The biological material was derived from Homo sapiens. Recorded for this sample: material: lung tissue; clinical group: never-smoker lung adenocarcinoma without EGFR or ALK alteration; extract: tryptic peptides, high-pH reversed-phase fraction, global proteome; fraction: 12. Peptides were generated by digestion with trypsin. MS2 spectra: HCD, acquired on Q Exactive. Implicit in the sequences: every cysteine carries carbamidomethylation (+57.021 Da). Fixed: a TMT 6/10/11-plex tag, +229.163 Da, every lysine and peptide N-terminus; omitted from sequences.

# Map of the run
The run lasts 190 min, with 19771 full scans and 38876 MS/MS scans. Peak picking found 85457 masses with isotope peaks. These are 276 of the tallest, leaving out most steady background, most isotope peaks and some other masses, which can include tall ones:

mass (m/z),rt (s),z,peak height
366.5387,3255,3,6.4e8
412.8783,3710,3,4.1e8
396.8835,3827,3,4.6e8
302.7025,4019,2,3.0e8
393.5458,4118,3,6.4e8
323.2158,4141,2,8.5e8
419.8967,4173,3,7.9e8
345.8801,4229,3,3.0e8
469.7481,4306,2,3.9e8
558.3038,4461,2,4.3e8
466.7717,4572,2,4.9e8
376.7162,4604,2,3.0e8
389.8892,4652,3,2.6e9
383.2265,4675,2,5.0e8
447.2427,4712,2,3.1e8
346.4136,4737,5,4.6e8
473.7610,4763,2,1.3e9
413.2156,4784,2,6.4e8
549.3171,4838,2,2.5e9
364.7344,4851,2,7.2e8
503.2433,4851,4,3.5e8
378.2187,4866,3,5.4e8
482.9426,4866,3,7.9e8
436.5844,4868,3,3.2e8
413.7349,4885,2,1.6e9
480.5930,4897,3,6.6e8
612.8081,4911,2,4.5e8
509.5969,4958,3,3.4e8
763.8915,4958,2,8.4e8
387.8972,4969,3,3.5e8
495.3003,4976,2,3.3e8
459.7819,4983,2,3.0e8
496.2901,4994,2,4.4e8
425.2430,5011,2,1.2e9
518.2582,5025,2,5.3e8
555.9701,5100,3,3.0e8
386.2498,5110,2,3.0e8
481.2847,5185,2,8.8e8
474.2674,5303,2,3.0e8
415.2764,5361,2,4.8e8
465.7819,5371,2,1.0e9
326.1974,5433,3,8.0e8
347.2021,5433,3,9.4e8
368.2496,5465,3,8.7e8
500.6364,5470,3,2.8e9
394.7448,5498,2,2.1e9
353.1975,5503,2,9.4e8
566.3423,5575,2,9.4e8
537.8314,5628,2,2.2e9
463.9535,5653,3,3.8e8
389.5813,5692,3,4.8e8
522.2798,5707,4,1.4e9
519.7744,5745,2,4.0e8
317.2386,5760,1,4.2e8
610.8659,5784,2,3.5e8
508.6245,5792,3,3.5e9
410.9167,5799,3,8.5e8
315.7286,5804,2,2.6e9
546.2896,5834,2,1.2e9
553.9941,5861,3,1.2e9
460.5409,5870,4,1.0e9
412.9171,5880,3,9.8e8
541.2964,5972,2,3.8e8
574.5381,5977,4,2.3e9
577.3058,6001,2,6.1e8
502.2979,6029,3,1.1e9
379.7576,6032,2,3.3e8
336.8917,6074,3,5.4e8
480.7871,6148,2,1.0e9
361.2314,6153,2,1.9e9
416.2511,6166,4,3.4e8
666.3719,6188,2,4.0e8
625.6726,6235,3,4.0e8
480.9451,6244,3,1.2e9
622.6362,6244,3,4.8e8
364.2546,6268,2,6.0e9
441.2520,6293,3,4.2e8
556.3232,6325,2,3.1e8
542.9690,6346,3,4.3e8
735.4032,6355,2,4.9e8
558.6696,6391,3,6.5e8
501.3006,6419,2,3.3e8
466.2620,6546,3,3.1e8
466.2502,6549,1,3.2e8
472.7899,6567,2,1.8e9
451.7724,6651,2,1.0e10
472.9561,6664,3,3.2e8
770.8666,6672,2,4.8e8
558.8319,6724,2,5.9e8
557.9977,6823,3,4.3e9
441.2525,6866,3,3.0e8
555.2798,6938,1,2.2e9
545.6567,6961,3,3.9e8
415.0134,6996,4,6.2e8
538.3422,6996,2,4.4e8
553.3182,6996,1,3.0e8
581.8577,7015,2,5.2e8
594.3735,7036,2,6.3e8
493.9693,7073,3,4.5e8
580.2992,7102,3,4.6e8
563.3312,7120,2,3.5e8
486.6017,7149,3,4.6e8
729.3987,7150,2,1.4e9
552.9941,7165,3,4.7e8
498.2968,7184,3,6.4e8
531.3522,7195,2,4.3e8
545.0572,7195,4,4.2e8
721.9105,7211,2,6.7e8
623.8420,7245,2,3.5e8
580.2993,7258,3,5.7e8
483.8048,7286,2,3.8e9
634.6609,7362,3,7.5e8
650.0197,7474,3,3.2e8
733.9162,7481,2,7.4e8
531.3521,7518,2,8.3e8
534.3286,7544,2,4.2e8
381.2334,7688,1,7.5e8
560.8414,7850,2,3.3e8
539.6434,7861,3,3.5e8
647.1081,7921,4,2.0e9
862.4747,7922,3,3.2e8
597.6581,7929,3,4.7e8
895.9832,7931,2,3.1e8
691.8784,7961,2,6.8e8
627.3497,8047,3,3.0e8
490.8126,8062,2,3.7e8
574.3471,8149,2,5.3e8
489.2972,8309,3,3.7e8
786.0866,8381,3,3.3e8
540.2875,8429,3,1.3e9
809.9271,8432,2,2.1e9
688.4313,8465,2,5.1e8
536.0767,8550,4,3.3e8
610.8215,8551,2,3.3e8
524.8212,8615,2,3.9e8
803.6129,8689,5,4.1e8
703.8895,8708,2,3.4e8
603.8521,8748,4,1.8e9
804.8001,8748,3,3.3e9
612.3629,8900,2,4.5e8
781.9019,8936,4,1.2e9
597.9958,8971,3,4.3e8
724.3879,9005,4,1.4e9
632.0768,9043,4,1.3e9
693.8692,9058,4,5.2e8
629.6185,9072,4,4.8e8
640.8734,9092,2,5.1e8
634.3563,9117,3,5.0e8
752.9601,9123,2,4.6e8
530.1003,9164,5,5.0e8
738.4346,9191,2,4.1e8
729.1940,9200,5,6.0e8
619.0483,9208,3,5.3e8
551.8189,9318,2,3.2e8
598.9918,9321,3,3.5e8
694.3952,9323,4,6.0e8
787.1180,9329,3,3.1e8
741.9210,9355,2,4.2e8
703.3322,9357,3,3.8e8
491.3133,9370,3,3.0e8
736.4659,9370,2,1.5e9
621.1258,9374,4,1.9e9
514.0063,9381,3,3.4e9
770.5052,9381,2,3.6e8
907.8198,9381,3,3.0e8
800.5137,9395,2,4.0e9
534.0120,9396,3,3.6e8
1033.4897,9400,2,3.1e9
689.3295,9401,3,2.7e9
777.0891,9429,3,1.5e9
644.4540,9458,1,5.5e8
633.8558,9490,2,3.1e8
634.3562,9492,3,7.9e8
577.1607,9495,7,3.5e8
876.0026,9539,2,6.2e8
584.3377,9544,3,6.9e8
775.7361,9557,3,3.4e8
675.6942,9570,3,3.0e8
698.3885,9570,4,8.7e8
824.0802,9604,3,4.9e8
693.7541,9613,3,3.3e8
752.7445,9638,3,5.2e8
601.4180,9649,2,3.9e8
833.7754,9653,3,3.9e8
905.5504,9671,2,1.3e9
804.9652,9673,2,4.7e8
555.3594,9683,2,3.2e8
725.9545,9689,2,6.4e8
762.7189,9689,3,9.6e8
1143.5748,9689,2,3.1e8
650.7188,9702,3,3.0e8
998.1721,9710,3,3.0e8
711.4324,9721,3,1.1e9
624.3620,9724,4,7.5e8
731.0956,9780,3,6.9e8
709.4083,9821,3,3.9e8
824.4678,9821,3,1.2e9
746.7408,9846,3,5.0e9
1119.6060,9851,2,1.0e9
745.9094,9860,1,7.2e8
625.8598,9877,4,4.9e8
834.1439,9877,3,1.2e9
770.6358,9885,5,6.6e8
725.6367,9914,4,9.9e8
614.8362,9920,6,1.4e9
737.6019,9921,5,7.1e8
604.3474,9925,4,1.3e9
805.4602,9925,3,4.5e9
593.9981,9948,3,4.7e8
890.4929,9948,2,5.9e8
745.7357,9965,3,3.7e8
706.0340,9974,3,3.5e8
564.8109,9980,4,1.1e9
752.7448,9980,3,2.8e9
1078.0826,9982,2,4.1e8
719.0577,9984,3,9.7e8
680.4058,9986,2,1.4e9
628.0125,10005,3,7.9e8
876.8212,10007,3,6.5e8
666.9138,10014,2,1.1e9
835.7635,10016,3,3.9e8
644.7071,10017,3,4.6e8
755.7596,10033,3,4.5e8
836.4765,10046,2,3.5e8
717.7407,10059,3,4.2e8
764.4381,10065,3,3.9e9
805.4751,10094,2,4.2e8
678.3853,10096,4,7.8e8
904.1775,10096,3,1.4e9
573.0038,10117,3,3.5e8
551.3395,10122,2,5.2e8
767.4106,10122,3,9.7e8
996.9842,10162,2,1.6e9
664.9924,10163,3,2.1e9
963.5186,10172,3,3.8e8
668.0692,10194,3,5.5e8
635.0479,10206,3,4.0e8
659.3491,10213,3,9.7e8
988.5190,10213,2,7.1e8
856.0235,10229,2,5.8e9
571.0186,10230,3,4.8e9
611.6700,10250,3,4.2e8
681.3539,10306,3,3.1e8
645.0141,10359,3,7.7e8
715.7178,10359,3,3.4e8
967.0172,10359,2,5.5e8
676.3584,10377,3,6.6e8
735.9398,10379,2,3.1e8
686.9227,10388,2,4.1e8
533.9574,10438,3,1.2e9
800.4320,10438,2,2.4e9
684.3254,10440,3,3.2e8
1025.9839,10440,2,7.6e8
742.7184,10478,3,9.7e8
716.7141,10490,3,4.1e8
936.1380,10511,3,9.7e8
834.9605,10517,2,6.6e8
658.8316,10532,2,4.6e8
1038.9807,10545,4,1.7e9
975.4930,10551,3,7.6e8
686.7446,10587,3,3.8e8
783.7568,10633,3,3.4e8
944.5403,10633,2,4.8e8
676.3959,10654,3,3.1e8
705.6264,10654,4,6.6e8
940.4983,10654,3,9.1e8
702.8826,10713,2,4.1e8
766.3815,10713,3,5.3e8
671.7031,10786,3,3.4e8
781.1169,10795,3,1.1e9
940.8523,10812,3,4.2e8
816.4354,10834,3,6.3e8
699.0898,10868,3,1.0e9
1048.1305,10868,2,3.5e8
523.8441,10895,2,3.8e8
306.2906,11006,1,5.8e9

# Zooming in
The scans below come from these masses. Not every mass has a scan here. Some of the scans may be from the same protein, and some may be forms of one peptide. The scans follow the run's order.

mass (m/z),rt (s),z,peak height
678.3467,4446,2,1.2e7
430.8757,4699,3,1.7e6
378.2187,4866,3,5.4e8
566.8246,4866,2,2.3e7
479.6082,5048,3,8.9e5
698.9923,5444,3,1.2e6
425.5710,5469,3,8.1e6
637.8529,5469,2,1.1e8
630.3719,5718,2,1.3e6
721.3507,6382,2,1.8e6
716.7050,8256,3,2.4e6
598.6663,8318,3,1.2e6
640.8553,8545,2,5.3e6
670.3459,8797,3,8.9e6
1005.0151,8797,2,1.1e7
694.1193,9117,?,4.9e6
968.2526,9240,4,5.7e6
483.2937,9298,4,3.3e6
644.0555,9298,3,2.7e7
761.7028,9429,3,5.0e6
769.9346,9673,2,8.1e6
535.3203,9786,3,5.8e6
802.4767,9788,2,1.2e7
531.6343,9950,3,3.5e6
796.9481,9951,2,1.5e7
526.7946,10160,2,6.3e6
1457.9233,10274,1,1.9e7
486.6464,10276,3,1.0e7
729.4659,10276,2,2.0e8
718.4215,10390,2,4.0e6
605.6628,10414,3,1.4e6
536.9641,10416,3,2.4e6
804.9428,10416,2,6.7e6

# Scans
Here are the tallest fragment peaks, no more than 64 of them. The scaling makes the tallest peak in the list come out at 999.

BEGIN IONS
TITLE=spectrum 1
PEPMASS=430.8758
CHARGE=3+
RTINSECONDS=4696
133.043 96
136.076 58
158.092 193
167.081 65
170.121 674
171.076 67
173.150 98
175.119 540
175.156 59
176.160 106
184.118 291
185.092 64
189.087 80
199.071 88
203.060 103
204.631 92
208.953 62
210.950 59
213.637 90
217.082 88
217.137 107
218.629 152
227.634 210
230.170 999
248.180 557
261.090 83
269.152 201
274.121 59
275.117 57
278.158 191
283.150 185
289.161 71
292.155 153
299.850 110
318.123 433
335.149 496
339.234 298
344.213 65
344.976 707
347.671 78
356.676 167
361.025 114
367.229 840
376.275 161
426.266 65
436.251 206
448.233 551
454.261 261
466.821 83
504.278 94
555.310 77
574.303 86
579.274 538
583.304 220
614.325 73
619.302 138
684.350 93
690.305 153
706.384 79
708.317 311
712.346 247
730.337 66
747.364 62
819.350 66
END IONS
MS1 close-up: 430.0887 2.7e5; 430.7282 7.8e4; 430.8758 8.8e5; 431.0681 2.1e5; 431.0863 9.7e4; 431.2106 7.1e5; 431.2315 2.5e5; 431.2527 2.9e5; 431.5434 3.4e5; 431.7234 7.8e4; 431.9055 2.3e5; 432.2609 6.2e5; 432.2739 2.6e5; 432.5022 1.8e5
Candidate peptides:
  HSEEMICR, secure
Source protein: E3 ubiquitin-protein ligase RNF213 (RNF213, Q63HN8)
Explained peaks:
  175.119 y1+
  335.149 y2+
  448.233 y3+
  579.274 y4+
  708.317 y5+
  367.229 b1+
  184.118 b1++
  454.261 b2+
  227.634 b2++
  583.304 b3+
  292.155 b3++
  712.346 b4+
  356.676 b4++
  158.092 y1-NH3+
  318.123 y2-NH3+
  690.305 y5-H2O+
  819.350 y6-H2O+
  436.251 b2-H2O+
  218.629 b2-H2O++
  283.150 b3-H2O++
  347.671 b4-H2O++
  339.234 a1+
  426.266 a2+
  555.310 a3+
  684.350 a4+
  189.087 internal SE-CO
  199.071 internal SE-H2O
  217.082 internal SE
  261.090 internal EM
  274.121 internal IC
  133.043 immonium C(cam)
  230.170 cleaved tag

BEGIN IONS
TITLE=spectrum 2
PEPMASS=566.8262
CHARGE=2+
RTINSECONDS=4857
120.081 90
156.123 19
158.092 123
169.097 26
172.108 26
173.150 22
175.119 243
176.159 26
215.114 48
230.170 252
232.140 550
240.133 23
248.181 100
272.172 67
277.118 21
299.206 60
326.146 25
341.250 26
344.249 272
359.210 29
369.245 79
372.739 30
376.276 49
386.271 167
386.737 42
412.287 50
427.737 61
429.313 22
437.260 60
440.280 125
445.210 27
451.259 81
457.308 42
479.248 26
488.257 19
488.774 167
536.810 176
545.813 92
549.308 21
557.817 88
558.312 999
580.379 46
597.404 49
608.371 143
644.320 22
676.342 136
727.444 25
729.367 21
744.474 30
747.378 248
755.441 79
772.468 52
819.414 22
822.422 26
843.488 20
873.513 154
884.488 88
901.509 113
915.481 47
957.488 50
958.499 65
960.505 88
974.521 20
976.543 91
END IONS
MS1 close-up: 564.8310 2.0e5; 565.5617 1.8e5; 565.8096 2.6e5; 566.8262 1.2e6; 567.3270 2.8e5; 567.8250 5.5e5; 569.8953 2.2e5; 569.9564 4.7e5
Candidate peptides:
  RAPAFEGR, probable
Source protein: Polymeric immunoglobulin receptor (PIGR, P01833)
Explained peaks:
  175.119 y1+
  232.140 y2+
  676.342 y6+
  747.378 y7+
  386.271 b1+
  457.308 b2+
  772.468 b5+
  386.737 b5++
  901.509 b6+
  451.259 b6++
  158.092 y1-NH3+
  215.114 y2-NH3+
  729.367 y7-H2O+
  440.280 b2-NH3+
  608.371 b4-NH3+
  755.441 b5-NH3+
  884.488 b6-NH3+
  429.313 a2+
  744.474 a5+
  873.513 a6+
  557.817 precursor-H2O++
  558.312 precursor-NH3++
  169.097 internal AP
  240.133 internal APA
  277.118 internal FE
  445.210 internal PAFE
  120.081 immonium F
  230.170 cleaved tag

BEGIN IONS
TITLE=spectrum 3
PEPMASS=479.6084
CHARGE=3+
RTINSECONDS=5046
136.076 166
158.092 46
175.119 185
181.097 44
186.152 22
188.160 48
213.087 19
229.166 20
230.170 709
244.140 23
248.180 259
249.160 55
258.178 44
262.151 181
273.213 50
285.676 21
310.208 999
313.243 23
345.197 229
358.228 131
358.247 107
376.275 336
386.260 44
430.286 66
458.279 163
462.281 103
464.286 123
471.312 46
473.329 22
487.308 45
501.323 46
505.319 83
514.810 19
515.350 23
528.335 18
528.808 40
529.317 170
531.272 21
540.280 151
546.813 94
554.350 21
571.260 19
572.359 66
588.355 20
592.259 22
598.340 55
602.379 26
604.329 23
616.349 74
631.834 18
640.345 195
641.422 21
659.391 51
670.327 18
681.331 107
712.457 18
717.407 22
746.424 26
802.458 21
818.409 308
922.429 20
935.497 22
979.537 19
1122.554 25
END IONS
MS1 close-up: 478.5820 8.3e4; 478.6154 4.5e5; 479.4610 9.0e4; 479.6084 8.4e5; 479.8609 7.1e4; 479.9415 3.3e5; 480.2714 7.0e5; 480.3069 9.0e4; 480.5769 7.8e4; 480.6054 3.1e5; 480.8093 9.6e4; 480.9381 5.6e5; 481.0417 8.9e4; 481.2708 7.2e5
Candidate peptides:
  DLASSDSRK, secure
Source protein: DNA excision repair protein ERCC-5 (ERCC5, P28715)
Explained peaks:
  376.275 y1+
  310.208 y3++
  979.537 y7+
  546.813 y8++
  345.197 b1+
  458.279 b2+
  529.317 b3+
  616.349 b4+
  818.409 b6+
  531.272 b8++
  515.350 y2-NH3+
  258.178 y2-NH3++
  602.379 y3-NH3+
  717.407 y4-NH3+
  598.340 b4-H2O+
  430.286 a2+
  501.323 a3+
  588.355 a4+
  244.140 internal SR
  230.170 cleaved tag

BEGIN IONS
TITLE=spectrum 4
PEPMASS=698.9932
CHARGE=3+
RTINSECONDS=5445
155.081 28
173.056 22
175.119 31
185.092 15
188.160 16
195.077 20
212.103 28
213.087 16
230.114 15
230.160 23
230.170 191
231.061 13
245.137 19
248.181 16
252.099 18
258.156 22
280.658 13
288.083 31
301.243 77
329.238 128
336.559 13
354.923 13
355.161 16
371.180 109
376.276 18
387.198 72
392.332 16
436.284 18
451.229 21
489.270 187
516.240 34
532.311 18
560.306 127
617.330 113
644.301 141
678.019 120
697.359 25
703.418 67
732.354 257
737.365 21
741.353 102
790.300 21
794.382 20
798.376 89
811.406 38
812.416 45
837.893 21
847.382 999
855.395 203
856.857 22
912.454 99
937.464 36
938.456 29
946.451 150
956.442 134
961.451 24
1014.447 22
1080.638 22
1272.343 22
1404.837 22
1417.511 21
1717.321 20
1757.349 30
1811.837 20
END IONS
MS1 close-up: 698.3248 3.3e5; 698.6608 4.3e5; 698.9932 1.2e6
Candidate peptides:
  VCAGDDVQTGGPGAEEM(ox)R isolated at M+1, outside chance
  VCAGDDVQTGGP(ox)GAEEMR isolated at M+1, outside chance
Too few site-determining ions to place the modification firmly.
Source protein: DNA excision repair protein ERCC-5 (ERCC5, P28715), if the peptide is right
Explained peaks, taking the likeliest candidate:
  175.119 y1+
  329.238 b1+
  489.270 b2+
  560.306 b3+
  617.330 b4+
  732.354 b5+
  847.382 b6+
  946.451 b7+
  258.156 y2-CH4SO+
  387.198 y3-CH4SO+
  516.240 y4-CH4SO+
  644.301 y6-CH4SO+
  741.353 y7-CH4SO+
  798.376 y8-CH4SO+
  855.395 y9-CH4SO+
  956.442 y10-CH4SO+
  301.243 a1+
  532.311 a3+
  155.081 internal GP
  173.056 internal GD
  212.103 internal GGP
  230.114 internal QT
  231.061 internal DD
  288.083 internal GDD
  355.161 internal PGAE
  230.170 cleaved tag

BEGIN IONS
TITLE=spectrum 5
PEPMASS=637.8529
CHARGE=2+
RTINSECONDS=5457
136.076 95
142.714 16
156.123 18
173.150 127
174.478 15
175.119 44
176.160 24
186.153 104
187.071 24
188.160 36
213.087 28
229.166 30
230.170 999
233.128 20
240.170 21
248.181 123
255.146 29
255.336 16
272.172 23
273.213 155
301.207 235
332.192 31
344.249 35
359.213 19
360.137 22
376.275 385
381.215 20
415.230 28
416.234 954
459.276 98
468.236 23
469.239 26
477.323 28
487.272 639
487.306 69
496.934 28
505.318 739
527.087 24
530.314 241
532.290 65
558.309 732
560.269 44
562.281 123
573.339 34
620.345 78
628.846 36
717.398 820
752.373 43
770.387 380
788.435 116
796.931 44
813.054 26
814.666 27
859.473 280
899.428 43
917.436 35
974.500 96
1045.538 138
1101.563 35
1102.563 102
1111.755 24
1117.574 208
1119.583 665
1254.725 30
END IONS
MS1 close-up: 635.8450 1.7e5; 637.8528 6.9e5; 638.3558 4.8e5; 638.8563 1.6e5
Candidate peptides:
  ADAAPDEK, secure
Source protein: Polymeric immunoglobulin receptor (PIGR, P01833)
Explained peaks:
  376.275 y1+
  505.318 y2+
  620.345 y3+
  717.398 y4+
  788.435 y5+
  859.473 y6+
  974.500 y7+
  301.207 b1+
  416.234 b2+
  487.272 b3+
  558.309 b4+
  770.387 b6+
  899.428 b7+
  487.306 y2-H2O+
  752.373 b6-H2O+
  273.213 a1+
  459.276 a3+
  530.314 a4+
  628.846 precursor-H2O++
  187.071 internal DA
  213.087 internal PD
  230.170 cleaved tag

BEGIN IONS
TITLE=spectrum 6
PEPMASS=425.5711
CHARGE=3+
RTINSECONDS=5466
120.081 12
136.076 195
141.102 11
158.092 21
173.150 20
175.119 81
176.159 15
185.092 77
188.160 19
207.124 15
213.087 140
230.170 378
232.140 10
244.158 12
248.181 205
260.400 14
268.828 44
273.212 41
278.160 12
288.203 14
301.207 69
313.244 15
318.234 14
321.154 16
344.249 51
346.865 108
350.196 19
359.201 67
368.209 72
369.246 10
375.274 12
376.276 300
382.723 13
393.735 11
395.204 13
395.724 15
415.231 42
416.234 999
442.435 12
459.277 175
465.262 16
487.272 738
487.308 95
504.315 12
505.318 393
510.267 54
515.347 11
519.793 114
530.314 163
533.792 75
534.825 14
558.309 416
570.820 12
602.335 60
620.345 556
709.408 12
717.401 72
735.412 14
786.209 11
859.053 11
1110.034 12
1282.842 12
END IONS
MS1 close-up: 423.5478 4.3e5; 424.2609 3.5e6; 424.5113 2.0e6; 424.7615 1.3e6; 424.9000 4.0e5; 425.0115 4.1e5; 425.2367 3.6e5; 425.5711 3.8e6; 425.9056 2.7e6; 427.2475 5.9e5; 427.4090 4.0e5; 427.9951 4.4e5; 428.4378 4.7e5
Same neutral mass as scan 5, at another charge and at about the same time. Shared peaks include that scan's b1+, b2+, b3+, b4+, y1+, y2+, y3+ and y4+.
Candidate peptides:
  ADAAPDEK, secure
Source protein: Polymeric immunoglobulin receptor (PIGR, P01833)
Explained peaks:
  376.276 y1+
  505.318 y2+
  620.345 y3+
  717.401 y4+
  359.201 y4++
  301.207 b1+
  416.234 b2+
  487.272 b3+
  558.309 b4+
  487.308 y2-H2O+
  244.158 y2-H2O++
  602.335 y3-H2O+
  350.196 y4-H2O++
  273.212 a1+
  459.277 a3+
  530.314 a4+
  185.092 internal PD-CO
  213.087 internal PD
  230.170 cleaved tag

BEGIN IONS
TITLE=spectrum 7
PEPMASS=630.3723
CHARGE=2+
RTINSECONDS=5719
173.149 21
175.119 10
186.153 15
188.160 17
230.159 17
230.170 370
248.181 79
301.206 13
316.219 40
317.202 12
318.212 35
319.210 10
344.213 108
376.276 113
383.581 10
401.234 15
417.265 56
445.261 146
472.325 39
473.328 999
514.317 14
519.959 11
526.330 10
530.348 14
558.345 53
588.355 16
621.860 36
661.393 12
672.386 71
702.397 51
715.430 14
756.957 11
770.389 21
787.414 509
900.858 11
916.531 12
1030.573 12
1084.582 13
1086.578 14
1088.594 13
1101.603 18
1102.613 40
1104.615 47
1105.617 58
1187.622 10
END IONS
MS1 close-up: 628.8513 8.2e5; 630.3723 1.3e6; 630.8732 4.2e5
Candidate peptides:
  NTINDPK, secure
Source protein: KN motif and ankyrin repeat domain-containing protein 1 (KANK1, Q14678)
Explained peaks:
  376.276 y1+
  473.328 y2+
  588.355 y3+
  702.397 y4+
  916.531 y6+
  344.213 b1+
  445.261 b2+
  558.345 b3+
  672.386 b4+
  787.414 b5+
  770.389 b5-NH3+
  316.219 a1+
  417.265 a2+
  530.348 a3+
  621.860 precursor-NH3++
  230.170 cleaved tag

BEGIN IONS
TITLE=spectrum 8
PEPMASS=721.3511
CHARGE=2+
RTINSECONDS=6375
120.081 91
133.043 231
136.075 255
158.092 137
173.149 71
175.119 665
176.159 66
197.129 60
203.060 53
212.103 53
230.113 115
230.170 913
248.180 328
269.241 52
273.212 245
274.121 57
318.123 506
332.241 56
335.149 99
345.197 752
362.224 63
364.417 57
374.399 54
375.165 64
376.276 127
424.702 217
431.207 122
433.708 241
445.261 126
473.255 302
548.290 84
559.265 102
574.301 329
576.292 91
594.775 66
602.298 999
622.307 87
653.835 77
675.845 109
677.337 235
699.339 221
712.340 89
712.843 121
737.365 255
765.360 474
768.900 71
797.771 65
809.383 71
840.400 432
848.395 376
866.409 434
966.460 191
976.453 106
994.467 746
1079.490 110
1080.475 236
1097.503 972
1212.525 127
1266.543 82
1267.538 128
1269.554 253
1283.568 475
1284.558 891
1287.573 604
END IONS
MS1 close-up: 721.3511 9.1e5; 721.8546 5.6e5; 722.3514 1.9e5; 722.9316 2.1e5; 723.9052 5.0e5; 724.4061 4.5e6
Candidate peptides:
  DQEYTQLCR, secure
Source protein: E3 ubiquitin-protein ligase RNF213 (RNF213, Q63HN8)
Explained peaks:
  175.119 y1+
  335.149 y2+
  576.292 y4+
  677.337 y5+
  840.400 y6+
  1097.503 y8+
  345.197 b1+
  473.255 b2+
  602.298 b3+
  765.360 b4+
  866.409 b5+
  994.467 b6+
  158.092 y1-NH3+
  318.123 y2-NH3+
  431.207 y3-NH3+
  559.265 y4-NH3+
  1079.490 y8-H2O+
  1080.475 y8-NH3+
  848.395 b5-H2O+
  976.453 b6-H2O+
  445.261 a2+
  574.301 a3+
  737.365 a4+
  712.340 precursor-H2O++
  712.843 precursor-NH3++
  212.103 internal TQ-H2O
  230.113 internal TQ
  274.121 internal LC
  133.043 immonium C(cam)
  136.075 immonium Y
  230.170 cleaved tag

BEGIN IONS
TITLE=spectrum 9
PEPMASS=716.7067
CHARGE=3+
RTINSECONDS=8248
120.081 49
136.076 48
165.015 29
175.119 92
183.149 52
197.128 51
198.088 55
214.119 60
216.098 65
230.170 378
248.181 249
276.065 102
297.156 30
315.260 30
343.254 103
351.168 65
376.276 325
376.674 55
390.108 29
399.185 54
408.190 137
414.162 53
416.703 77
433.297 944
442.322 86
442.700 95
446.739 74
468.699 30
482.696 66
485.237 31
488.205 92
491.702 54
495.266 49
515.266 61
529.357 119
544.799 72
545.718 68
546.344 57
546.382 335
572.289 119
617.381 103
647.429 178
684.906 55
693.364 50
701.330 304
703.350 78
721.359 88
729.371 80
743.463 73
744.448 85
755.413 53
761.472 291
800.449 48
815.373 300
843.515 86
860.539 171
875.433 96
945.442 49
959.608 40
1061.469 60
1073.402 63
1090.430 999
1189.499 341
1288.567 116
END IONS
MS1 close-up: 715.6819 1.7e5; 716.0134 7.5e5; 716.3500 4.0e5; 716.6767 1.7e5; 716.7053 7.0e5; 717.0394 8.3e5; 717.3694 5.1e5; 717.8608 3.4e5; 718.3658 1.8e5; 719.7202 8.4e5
Candidate peptides:
  Q(-nh3)SSGENCDVVVNTLGK, favoured
Source protein: Polymeric immunoglobulin receptor (PIGR, P01833), if the peptide is right
Explained peaks:
  376.276 y1+
  433.297 y2+
  546.382 y3+
  647.429 y4+
  761.472 y5+
  860.539 y6+
  959.608 y7+
  515.266 b3+
  572.289 b4+
  701.330 b5+
  815.373 b6+
  1090.430 b8+
  1189.499 b9+
  1288.567 b10+
  529.357 y3-NH3+
  743.463 y5-H2O+
  744.448 y5-NH3+
  843.515 y6-NH3+
  1073.402 b8-NH3+
  198.088 internal NT-H2O
  214.119 internal VN
  216.098 internal NT
  276.065 internal CD
  390.108 internal NCD
  230.170 cleaved tag

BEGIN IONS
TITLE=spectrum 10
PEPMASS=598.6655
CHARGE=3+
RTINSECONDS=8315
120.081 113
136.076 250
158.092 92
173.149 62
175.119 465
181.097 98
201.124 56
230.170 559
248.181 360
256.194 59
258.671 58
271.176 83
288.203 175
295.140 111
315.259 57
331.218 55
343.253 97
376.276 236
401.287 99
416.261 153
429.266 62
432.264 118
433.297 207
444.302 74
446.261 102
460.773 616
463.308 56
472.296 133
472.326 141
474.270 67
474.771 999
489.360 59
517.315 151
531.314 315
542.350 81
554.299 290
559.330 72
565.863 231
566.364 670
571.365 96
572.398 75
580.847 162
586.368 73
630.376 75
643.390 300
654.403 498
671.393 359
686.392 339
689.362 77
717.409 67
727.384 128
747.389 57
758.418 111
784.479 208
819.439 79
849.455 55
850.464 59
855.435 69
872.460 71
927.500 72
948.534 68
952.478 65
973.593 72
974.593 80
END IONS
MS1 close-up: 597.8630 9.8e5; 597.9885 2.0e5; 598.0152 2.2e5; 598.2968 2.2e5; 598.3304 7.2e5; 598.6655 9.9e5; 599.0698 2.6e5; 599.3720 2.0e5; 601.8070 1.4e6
Candidate peptides:
  LEVDYSIGRDIQR isolated at M+1, probable
Source protein: COP9 signalosome complex subunit 7a (COPS7A, Q9UBW8)
Explained peaks:
  175.119 y1+
  416.261 y3+
  554.299 y9++
  343.253 b1+
  472.296 b2+
  571.365 b3+
  686.392 b4+
  849.455 b5+
  689.362 b10++
  158.092 y1-NH3+
  727.384 y6-NH3+
  927.500 y8-NH3+
  315.259 a1+
  444.302 a2+
  136.076 immonium Y
  230.170 cleaved tag
  850.464 b5+ M+1

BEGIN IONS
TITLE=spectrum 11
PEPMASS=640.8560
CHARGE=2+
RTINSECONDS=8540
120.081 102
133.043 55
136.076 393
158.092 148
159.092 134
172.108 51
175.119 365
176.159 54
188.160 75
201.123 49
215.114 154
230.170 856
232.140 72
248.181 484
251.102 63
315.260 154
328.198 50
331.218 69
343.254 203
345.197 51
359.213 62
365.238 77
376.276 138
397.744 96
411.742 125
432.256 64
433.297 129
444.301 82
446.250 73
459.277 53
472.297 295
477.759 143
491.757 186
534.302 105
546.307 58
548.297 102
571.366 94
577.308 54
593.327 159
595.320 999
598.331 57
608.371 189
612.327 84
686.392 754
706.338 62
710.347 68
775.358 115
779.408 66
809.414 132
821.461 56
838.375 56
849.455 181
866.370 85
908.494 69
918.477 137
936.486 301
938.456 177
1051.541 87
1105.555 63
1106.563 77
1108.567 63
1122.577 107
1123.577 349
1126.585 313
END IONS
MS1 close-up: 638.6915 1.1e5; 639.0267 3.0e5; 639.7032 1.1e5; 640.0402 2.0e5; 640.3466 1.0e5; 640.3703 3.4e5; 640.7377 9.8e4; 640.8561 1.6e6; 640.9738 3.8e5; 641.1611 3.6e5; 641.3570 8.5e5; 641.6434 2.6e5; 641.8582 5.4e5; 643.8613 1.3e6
Candidate peptides:
  LEVDYSIGR, secure
Source protein: COP9 signalosome complex subunit 7a (COPS7A, Q9UBW8)
Explained peaks:
  175.119 y1+
  232.140 y2+
  432.256 y4+
  595.320 y5+
  710.347 y6+
  809.414 y7+
  938.456 y8+
  343.254 b1+
  472.297 b2+
  571.366 b3+
  686.392 b4+
  849.455 b5+
  936.486 b6+
  158.092 y1-NH3+
  215.114 y2-NH3+
  328.198 y3-NH3+
  577.308 y5-H2O+
  918.477 b6-H2O+
  315.260 a1+
  444.301 a2+
  821.461 a5+
  908.494 a6+
  201.123 internal SI
  251.102 internal YS
  136.076 immonium Y
  230.170 cleaved tag

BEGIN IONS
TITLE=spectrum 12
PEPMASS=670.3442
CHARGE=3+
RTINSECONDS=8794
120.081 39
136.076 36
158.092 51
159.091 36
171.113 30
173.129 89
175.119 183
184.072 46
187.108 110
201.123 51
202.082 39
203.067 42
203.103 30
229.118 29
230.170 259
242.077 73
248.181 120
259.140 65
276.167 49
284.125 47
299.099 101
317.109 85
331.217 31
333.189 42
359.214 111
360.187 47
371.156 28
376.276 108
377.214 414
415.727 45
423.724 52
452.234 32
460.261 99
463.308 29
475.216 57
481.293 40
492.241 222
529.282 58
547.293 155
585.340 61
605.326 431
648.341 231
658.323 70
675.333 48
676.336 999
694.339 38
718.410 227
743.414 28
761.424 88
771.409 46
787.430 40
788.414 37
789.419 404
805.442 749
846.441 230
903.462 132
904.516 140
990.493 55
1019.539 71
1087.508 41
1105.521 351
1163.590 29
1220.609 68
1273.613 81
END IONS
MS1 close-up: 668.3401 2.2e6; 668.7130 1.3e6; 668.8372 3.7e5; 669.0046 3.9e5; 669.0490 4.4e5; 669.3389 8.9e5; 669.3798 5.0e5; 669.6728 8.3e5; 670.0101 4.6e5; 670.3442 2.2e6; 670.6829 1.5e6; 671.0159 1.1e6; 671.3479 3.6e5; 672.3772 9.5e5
Candidate peptides:
  ETSELGGSDVSILDTTR, secure
Source protein: E3 ubiquitin-protein ligase RNF213 (RNF213, Q63HN8)
Explained peaks:
  175.119 y1+
  276.167 y2+
  377.214 y3+
  492.241 y4+
  605.326 y5+
  718.410 y6+
  805.442 y7+
  904.516 y8+
  1019.539 y9+
  1163.590 y11+
  1220.609 y12+
  359.214 b1+
  460.261 b2+
  547.293 b3+
  676.336 b4+
  789.419 b5+
  846.441 b6+
  903.462 b7+
  990.493 b8+
  1105.521 b9+
  158.092 y1-NH3+
  259.140 y2-NH3+
  360.187 y3-NH3+
  475.216 y4-NH3+
  787.430 y7-H2O+
  788.414 y7-NH3+
  529.282 b3-H2O+
  658.323 b4-H2O+
  771.409 b5-H2O+
  1087.508 b9-H2O+
  1273.613 b11-H2O+
  331.217 a1+
  648.341 a4+
  761.424 a5+
  171.113 internal LG
  173.129 internal SI-CO
  184.072 internal GGS-H2O
  187.108 internal VS
  201.123 internal SI
  202.082 internal GGS
  203.067 internal SD
  203.103 internal TT
  229.118 internal LD
  317.109 internal GGSD
  230.170 cleaved tag

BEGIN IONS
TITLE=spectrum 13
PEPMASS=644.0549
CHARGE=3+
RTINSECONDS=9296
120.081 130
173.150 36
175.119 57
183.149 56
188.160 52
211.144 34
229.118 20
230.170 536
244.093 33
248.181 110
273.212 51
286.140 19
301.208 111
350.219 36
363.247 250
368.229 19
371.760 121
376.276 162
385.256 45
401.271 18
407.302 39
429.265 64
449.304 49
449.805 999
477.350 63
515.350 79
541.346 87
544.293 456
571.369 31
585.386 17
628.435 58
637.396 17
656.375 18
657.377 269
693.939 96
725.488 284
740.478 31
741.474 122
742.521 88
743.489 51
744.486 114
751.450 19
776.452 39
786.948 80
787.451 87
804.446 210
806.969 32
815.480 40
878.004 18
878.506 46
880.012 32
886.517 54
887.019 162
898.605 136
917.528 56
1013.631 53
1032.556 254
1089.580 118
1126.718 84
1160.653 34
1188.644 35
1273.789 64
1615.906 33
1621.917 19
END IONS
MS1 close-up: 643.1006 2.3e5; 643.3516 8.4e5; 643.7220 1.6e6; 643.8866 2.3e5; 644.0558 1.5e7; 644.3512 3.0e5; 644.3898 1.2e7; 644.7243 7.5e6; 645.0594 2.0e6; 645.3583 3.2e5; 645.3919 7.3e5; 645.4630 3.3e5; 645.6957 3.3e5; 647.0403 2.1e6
Candidate peptides:
  AQDLFLDGVPLRK, secure
Source protein: E3 ubiquitin-protein ligase RNF213 (RNF213, Q63HN8)
Explained peaks:
  376.276 y1+
  742.521 y4+
  371.760 y4++
  898.605 y6+
  449.805 y6++
  1013.631 y7+
  1126.718 y8+
  1273.789 y9+
  637.396 y9++
  693.939 y10++
  751.450 y11++
  815.480 y12++
  301.208 b1+
  429.265 b2+
  544.293 b3+
  657.377 b4+
  804.446 b5+
  917.528 b6+
  1032.556 b7+
  1089.580 b8+
  1188.644 b9+
  515.350 y2-NH3+
  628.435 y3-NH3+
  725.488 y4-NH3+
  363.247 y4-NH3++
  806.969 y12-NH3++
  273.212 a1+
  401.271 a2+
  776.452 a5+
  1160.653 a9+
  183.149 internal PL-CO
  211.144 internal PL
  229.118 internal DL
  244.093 internal QD
  286.140 internal LDG
  120.081 immonium F
  230.170 cleaved tag

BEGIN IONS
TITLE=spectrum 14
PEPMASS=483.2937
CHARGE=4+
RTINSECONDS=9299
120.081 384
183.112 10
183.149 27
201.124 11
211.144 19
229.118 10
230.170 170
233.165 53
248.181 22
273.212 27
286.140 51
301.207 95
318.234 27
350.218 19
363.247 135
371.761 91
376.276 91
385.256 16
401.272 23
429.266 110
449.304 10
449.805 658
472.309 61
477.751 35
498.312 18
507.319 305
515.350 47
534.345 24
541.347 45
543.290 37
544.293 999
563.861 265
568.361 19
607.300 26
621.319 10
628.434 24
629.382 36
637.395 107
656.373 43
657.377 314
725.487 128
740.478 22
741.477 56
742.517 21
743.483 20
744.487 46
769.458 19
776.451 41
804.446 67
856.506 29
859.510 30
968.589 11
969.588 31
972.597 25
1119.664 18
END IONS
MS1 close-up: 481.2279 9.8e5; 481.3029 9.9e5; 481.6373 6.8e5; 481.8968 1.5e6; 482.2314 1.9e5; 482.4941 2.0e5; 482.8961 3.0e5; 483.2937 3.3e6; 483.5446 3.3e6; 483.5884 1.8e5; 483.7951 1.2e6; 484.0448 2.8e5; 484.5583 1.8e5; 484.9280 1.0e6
Same neutral mass as scan 13, in a different charge state and at about the same time. Recurring here: that scan's b3+, b4+, b5+, y1+, y4+, y4++, y6++ and y9++.
Candidate peptides:
  AQDLFLDGVPLRK, secure
Source protein: E3 ubiquitin-protein ligase RNF213 (RNF213, Q63HN8)
Explained peaks:
  376.276 y1+
  742.517 y4+
  371.761 y4++
  449.805 y6++
  507.319 y7++
  563.861 y8++
  637.395 y9++
  301.207 b1+
  429.266 b2+
  544.293 b3+
  657.377 b4+
  804.446 b5+
  515.350 y2-NH3+
  628.434 y3-NH3+
  725.487 y4-NH3+
  363.247 y4-NH3++
  498.312 y7-H2O++
  273.212 a1+
  401.272 a2+
  629.382 a4+
  776.451 a5+
  183.149 internal PL-CO
  201.124 internal DL-CO
  211.144 internal PL
  229.118 internal DL
  286.140 internal LDG
  120.081 immonium F
  230.170 cleaved tag

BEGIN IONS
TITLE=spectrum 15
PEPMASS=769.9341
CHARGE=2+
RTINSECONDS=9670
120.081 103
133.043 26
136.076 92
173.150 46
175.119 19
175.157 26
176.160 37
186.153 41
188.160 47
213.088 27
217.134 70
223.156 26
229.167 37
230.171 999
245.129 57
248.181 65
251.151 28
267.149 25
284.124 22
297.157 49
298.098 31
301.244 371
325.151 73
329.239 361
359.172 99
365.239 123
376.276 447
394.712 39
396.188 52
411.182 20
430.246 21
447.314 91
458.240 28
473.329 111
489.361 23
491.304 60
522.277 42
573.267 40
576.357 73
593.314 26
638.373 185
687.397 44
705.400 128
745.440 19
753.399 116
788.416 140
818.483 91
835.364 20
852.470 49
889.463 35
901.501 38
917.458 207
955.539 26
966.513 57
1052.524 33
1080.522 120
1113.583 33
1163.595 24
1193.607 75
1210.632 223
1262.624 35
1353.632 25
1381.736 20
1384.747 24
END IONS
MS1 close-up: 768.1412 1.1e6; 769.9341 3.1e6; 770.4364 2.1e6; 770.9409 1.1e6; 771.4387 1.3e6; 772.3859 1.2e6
Candidate peptides:
  VPFNVDFDK, secure
Source protein: E3 ubiquitin-protein ligase RNF213 (RNF213, Q63HN8)
Explained peaks:
  376.276 y1+
  491.304 y2+
  638.373 y3+
  753.399 y4+
  852.470 y5+
  966.513 y6+
  1113.583 y7+
  1210.632 y8+
  329.239 b1+
  687.397 b4+
  901.501 b6+
  1163.595 b8+
  1193.607 y8-NH3+
  301.244 a1+
  359.172 internal PFN
  458.240 internal PFNV
  573.267 internal PFNVD
  120.081 immonium F
  230.171 cleaved tag

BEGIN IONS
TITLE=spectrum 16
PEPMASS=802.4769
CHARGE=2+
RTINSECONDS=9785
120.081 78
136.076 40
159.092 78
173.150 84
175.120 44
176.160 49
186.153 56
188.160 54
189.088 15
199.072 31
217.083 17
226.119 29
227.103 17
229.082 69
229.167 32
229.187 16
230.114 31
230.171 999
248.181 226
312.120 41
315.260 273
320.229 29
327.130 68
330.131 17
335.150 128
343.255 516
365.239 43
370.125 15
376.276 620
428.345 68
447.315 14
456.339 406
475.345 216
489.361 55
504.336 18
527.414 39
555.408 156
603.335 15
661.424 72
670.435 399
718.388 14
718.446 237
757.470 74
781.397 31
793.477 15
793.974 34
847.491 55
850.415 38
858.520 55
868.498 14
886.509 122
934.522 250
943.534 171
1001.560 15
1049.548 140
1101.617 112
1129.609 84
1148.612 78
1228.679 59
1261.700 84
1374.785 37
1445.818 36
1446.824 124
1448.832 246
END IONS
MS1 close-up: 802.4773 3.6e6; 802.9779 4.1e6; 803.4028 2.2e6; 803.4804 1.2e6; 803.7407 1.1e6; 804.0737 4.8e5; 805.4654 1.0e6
Candidate peptides:
  LLVDSEGWVK, secure
Source protein: Polymeric immunoglobulin receptor (PIGR, P01833)
Explained peaks:
  376.276 y1+
  475.345 y2+
  661.424 y3+
  718.446 y4+
  847.491 y5+
  934.522 y6+
  1049.548 y7+
  1148.612 y8+
  1261.700 y9+
  343.255 b1+
  456.339 b2+
  555.408 b3+
  670.435 b4+
  757.470 b5+
  886.509 b6+
  943.534 b7+
  1129.609 b8+
  1228.679 b9+
  868.498 b6-H2O+
  315.260 a1+
  428.345 a2+
  527.414 a3+
  858.520 a6+
  1101.617 a8+
  793.477 precursor-H2O++
  189.088 internal SE-CO
  199.072 internal SE-H2O
  217.083 internal SE
  159.092 immonium W
  230.171 cleaved tag

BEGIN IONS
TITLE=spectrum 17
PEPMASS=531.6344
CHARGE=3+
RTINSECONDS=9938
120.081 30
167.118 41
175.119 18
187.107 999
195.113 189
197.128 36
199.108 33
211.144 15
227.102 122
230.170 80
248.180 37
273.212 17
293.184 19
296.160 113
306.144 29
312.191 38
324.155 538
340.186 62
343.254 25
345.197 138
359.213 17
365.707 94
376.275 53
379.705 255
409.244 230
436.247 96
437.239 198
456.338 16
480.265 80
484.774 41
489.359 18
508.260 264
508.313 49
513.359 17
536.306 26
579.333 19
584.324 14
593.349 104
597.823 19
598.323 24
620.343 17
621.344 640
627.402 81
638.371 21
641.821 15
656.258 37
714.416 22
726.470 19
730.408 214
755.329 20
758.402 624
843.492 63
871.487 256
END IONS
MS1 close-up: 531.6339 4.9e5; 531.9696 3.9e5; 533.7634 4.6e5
Candidate peptides:
  DYLHLPPEIVPA, secure
Source protein: Putative ribosomal protein eS10-like (RPS10P5, Q9NQ39) (or a close relative)
Explained peaks:
  187.107 y2+
  345.197 b1+
  508.260 b2+
  621.344 b3+
  758.402 b4+
  379.705 b4++
  871.487 b5+
  436.247 b5++
  484.774 b6++
  597.823 b8++
  480.265 a2+
  593.349 a3+
  730.408 a4+
  843.492 a5+
  167.118 internal PP-CO
  195.113 internal PP
  197.128 internal VP
  199.108 internal PE-CO
  211.144 internal LP
  227.102 internal PE
  306.144 internal PPE-H2O
  324.155 internal PPE
  340.186 internal PEI
  437.239 internal LPPE
  536.306 internal PPEIV
  230.170 cleaved tag
  598.323 b8++ M+1

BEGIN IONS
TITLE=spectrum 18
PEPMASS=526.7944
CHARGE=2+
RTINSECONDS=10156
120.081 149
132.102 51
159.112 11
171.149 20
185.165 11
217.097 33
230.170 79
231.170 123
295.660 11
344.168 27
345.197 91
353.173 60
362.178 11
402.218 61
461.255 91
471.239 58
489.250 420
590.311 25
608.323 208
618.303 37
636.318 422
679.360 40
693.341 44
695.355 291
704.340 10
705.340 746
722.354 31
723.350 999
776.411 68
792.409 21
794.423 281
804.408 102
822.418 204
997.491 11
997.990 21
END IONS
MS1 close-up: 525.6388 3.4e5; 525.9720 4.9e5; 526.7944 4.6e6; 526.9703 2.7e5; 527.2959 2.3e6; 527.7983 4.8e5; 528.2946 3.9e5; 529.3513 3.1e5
Candidate peptides:
  DGSFSVVI, secure
Source protein: Polymeric immunoglobulin receptor (PIGR, P01833)
Explained peaks:
  132.102 y1+
  231.170 y2+
  345.197 b1+
  402.218 b2+
  489.250 b3+
  636.318 b4+
  723.350 b5+
  822.418 b6+
  471.239 b3-H2O+
  618.303 b4-H2O+
  705.340 b5-H2O+
  804.408 b6-H2O+
  461.255 a3+
  608.323 a4+
  695.355 a5+
  794.423 a6+
  120.081 immonium F
  230.170 cleaved tag

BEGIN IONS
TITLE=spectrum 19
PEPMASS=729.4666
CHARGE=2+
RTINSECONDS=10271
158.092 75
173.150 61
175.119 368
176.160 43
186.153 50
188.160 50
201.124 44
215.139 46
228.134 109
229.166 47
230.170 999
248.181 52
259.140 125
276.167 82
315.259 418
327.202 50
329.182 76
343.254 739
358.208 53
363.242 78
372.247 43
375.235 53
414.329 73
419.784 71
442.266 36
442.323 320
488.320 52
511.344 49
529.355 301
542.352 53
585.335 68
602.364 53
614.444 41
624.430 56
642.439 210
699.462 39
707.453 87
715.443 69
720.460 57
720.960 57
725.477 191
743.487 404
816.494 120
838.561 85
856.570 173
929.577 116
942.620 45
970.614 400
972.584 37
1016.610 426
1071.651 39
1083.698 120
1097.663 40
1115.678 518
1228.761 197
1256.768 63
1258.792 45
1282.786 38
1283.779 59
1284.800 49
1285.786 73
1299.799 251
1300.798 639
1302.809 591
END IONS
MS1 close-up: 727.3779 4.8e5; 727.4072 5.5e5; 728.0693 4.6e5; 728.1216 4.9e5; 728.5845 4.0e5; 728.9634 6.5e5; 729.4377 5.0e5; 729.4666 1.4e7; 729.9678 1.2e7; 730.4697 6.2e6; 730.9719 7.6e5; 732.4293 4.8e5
Candidate peptides:
  LVSLTLNLVTR, secure
Source protein: Polymeric immunoglobulin receptor (PIGR, P01833)
Explained peaks:
  175.119 y1+
  276.167 y2+
  375.235 y3+
  488.320 y4+
  602.364 y5+
  715.443 y6+
  816.494 y7+
  929.577 y8+
  1016.610 y9+
  1115.678 y10+
  343.254 b1+
  442.323 b2+
  529.355 b3+
  642.439 b4+
  743.487 b5+
  856.570 b6+
  970.614 b7+
  1083.698 b8+
  158.092 y1-NH3+
  259.140 y2-NH3+
  358.208 y3-NH3+
  585.335 y5-NH3+
  1097.663 y10-H2O+
  511.344 b3-H2O+
  624.430 b4-H2O+
  725.477 b5-H2O+
  838.561 b6-H2O+
  315.259 a1+
  414.329 a2+
  614.444 a4+
  942.620 a7+
  720.460 precursor-H2O++
  720.960 precursor-NH3++
  201.124 internal SL
  215.139 internal LT
  228.134 internal LN
  327.202 internal NLV
  329.182 internal TLN
  442.266 internal LTLN
  230.170 cleaved tag

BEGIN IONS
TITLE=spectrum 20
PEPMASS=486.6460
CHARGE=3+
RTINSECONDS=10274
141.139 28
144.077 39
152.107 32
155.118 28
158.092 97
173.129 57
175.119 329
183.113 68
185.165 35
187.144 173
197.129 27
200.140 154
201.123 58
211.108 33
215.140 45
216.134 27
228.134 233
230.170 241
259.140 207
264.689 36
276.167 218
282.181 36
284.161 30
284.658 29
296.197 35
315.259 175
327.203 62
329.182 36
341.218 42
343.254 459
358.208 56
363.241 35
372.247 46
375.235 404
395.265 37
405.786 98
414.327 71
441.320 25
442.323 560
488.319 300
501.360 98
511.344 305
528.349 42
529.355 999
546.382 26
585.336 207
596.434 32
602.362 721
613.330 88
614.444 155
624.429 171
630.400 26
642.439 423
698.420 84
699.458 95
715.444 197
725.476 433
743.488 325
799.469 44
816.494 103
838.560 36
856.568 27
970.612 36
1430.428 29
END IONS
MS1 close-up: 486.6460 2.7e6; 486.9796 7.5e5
The same neutral mass as scan 19, at another charge and at about the same time. Shared peaks include that scan's b7+, y1+, y2+, y3+, y4+, y5+, y6+ and y7+.
Candidate peptides:
  LVSLTLNLVTR, secure
Source protein: Polymeric immunoglobulin receptor (PIGR, P01833)
Explained peaks:
  175.119 y1+
  276.167 y2+
  375.235 y3+
  488.319 y4+
  602.362 y5+
  715.444 y6+
  816.494 y7+
  343.254 b1+
  442.323 b2+
  529.355 b3+
  642.439 b4+
  743.488 b5+
  856.568 b6+
  970.612 b7+
  158.092 y1-NH3+
  259.140 y2-NH3+
  358.208 y3-NH3+
  585.336 y5-NH3+
  698.420 y6-NH3+
  799.469 y7-NH3+
  511.344 b3-H2O+
  624.429 b4-H2O+
  725.476 b5-H2O+
  838.560 b6-H2O+
  315.259 a1+
  414.327 a2+
  501.360 a3+
  614.444 a4+
  173.129 internal SL-CO
  183.113 internal SL-H2O
  187.144 internal LT-CO
  197.129 internal LT-H2O
  200.140 internal LN-CO
  201.123 internal SL
  215.140 internal LT
  228.134 internal LN
  327.203 internal NLV
  329.182 internal TLN
  341.218 internal LNL
  230.170 cleaved tag

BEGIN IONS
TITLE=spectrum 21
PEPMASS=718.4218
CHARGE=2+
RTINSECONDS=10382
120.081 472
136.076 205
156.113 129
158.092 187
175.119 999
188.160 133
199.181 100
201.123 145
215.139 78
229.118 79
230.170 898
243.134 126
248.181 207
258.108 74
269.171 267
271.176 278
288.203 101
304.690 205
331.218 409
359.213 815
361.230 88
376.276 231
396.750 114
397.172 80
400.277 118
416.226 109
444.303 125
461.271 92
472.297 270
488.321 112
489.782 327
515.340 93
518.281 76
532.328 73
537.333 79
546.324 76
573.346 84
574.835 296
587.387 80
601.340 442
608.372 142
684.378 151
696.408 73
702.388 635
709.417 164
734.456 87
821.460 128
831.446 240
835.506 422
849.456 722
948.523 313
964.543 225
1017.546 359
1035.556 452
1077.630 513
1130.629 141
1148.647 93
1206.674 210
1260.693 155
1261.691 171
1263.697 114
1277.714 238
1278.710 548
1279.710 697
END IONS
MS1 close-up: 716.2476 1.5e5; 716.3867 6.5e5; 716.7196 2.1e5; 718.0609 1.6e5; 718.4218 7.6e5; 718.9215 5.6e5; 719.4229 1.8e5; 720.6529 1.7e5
Candidate peptides:
  EIETFVSLLR, secure
Source protein: Inositol 1,4,5-trisphosphate-gated calcium channel ITPR2 (ITPR2, Q14571)
Explained peaks:
  175.119 y1+
  288.203 y2+
  488.321 y4+
  587.387 y5+
  734.456 y6+
  835.506 y7+
  964.543 y8+
  1077.630 y9+
  359.213 b1+
  472.297 b2+
  601.340 b3+
  702.388 b4+
  849.456 b5+
  948.523 b6+
  1035.556 b7+
  1148.647 b8+
  158.092 y1-NH3+
  271.176 y2-NH3+
  684.378 b4-H2O+
  831.446 b5-H2O+
  1017.546 b7-H2O+
  1130.629 b8-H2O+
  331.218 a1+
  444.303 a2+
  573.346 a3+
  821.460 a5+
  709.417 precursor-H2O++
  201.123 internal SL
  215.139 internal IE-CO
  243.134 internal IE
  120.081 immonium F
  230.170 cleaved tag

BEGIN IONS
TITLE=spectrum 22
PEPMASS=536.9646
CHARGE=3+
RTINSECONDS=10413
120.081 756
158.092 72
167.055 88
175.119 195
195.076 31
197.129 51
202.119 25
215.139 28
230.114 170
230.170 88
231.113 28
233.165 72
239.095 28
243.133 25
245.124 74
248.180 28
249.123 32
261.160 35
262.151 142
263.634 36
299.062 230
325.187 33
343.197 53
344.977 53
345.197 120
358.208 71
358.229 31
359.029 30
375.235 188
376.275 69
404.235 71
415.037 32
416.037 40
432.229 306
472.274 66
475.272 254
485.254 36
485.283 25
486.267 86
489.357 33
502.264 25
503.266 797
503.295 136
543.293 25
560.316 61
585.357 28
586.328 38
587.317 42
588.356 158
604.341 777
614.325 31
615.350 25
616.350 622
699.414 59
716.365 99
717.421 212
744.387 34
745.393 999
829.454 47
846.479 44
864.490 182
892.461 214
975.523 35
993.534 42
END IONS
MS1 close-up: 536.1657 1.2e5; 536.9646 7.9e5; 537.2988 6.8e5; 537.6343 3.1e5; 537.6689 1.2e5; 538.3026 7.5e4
Candidate peptides:
  DSALEFLTQLSR, secure
Source protein: Integrator complex assembly factor BRAT1 (BRAT1, Q6PJG6)
Explained peaks:
  175.119 y1+
  262.151 y2+
  375.235 y3+
  503.295 y4+
  604.341 y5+
  717.421 y6+
  864.490 y7+
  993.534 y8+
  345.197 b1+
  432.229 b2+
  503.266 b3+
  616.350 b4+
  745.393 b5+
  892.461 b6+
  158.092 y1-NH3+
  245.124 y2-NH3+
  358.208 y3-NH3+
  485.283 y4-H2O+
  486.267 y4-NH3+
  586.328 y5-H2O+
  587.317 y5-NH3+
  699.414 y6-H2O+
  846.479 y7-H2O+
  975.523 y8-H2O+
  485.254 b3-H2O+
  404.235 a2+
  475.272 a3+
  588.356 a4+
  197.129 internal LT-H2O
  202.119 internal TQ-CO
  215.139 internal LT
  230.114 internal TQ
  233.165 internal FL-CO
  243.133 internal LE
  261.160 internal FL
  325.187 internal LTQ-H2O
  343.197 internal LTQ
  120.081 immonium F
  230.170 cleaved tag

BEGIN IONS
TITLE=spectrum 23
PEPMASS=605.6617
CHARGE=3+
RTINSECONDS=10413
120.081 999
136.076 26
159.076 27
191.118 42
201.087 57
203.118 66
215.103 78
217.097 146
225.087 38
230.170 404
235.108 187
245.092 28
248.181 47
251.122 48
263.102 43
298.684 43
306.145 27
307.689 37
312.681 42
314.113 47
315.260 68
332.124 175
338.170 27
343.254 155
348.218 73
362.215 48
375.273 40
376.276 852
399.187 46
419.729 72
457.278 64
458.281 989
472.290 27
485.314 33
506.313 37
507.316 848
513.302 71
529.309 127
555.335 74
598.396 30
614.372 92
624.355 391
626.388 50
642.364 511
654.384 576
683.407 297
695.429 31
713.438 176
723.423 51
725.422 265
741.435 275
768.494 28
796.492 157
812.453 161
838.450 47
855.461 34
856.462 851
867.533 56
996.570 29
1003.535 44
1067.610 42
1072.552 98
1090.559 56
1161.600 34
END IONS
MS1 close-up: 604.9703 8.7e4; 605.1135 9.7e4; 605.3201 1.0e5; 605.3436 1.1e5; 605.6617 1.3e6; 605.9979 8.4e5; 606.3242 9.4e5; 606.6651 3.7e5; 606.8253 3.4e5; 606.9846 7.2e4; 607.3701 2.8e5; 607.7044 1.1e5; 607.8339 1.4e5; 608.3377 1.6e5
Candidate peptides:
  LDPSVDFSAFMK, secure
Source protein: E3 ubiquitin-protein ligase RNF213 (RNF213, Q63HN8)
Explained peaks:
  376.276 y1+
  507.316 y2+
  654.384 y3+
  725.422 y4+
  812.453 y5+
  343.254 b1+
  458.281 b2+
  555.335 b3+
  642.364 b4+
  741.435 b5+
  856.462 b6+
  1003.535 b7+
  1090.559 b8+
  1161.600 b9+
  624.355 b4-H2O+
  723.423 b5-H2O+
  838.450 b6-H2O+
  1072.552 b8-H2O+
  315.260 a1+
  614.372 a4+
  713.438 a5+
  159.076 internal SA
  215.103 internal VD
  217.097 internal FS-H2O
  235.108 internal FS
  263.102 internal DF
  306.145 internal FSA
  399.187 internal DPSV
  120.081 immonium F
  230.170 cleaved tag

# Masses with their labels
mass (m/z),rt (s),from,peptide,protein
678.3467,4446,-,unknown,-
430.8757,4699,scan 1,HSEEMICR,RNF213
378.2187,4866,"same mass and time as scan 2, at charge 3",RAPAFEGR,PIGR
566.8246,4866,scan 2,RAPAFEGR,PIGR
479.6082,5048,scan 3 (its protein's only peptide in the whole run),DLASSDSRK,ERCC5 (rests on one peptide)
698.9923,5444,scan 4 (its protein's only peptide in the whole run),VCAGDDVQTGGPGAEEM(ox)R isolated at M+1 (only a guess),"ERCC5, if the peptide is right (rests on one peptide)"
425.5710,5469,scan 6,ADAAPDEK,PIGR
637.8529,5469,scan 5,ADAAPDEK,PIGR
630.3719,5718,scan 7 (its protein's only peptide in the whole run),NTINDPK,KANK1 (rests on one peptide)
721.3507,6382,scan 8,DQEYTQLCR,RNF213
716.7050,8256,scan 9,Q(-nh3)SSGENCDVVVNTLGK (uncertain),"PIGR, if the peptide is right"
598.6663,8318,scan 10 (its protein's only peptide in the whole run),LEVDYSIGRDIQR isolated at M+1,COPS7A (rests on one peptide)
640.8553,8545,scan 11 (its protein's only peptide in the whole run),LEVDYSIGR,COPS7A (rests on one peptide)
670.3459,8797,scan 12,ETSELGGSDVSILDTTR,RNF213
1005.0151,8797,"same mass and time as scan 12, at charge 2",ETSELGGSDVSILDTTR,RNF213
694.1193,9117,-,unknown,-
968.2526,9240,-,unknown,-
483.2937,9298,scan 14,AQDLFLDGVPLRK,RNF213
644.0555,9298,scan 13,AQDLFLDGVPLRK,RNF213
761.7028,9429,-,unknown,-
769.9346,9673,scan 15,VPFNVDFDK,RNF213
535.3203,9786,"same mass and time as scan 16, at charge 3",LLVDSEGWVK,PIGR
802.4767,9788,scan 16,LLVDSEGWVK,PIGR
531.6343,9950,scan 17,DYLHLPPEIVPA,RPS10P5 (or a close relative)
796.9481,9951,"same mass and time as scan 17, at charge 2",DYLHLPPEIVPA,RPS10P5 (or a close relative)
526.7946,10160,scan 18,DGSFSVVI,PIGR
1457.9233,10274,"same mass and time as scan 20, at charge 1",LVSLTLNLVTR,PIGR
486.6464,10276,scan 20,LVSLTLNLVTR,PIGR
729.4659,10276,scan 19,LVSLTLNLVTR,PIGR
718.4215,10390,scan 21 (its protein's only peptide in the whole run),EIETFVSLLR,ITPR2 (rests on one peptide)
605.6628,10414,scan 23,LDPSVDFSAFMK,RNF213
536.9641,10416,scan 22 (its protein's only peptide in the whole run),DSALEFLTQLSR,BRAT1 (rests on one peptide)
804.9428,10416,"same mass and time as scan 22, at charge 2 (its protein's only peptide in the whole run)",DSALEFLTQLSR,BRAT1 (rests on one peptide)

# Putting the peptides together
- Scans 1, 8, 12, 13, 14, 15 and 23: 6 peptides of E3 ubiquitin-protein ligase RNF213 (RNF213, Q63HN8). These scans cover residues 1479-1490, 2359-2367, 2530-2537, 2728-2740, 3077-3085 and 3518-3534 of its 5207 residues.
- Scans 2, 5, 6, 16, 18, 19 and 20: 5 peptides of Polymeric immunoglobulin receptor (PIGR, P01833). These scans cover residues 289-296, 305-312, 397-406, 526-536 and 578-585 of its 764 residues. Scan 9 may belong here too.
- Scans 10 and 11: 2 peptides of COP9 signalosome complex subunit 7a (COPS7A, Q9UBW8). These scans cover residues 152-164 of its 275 residues.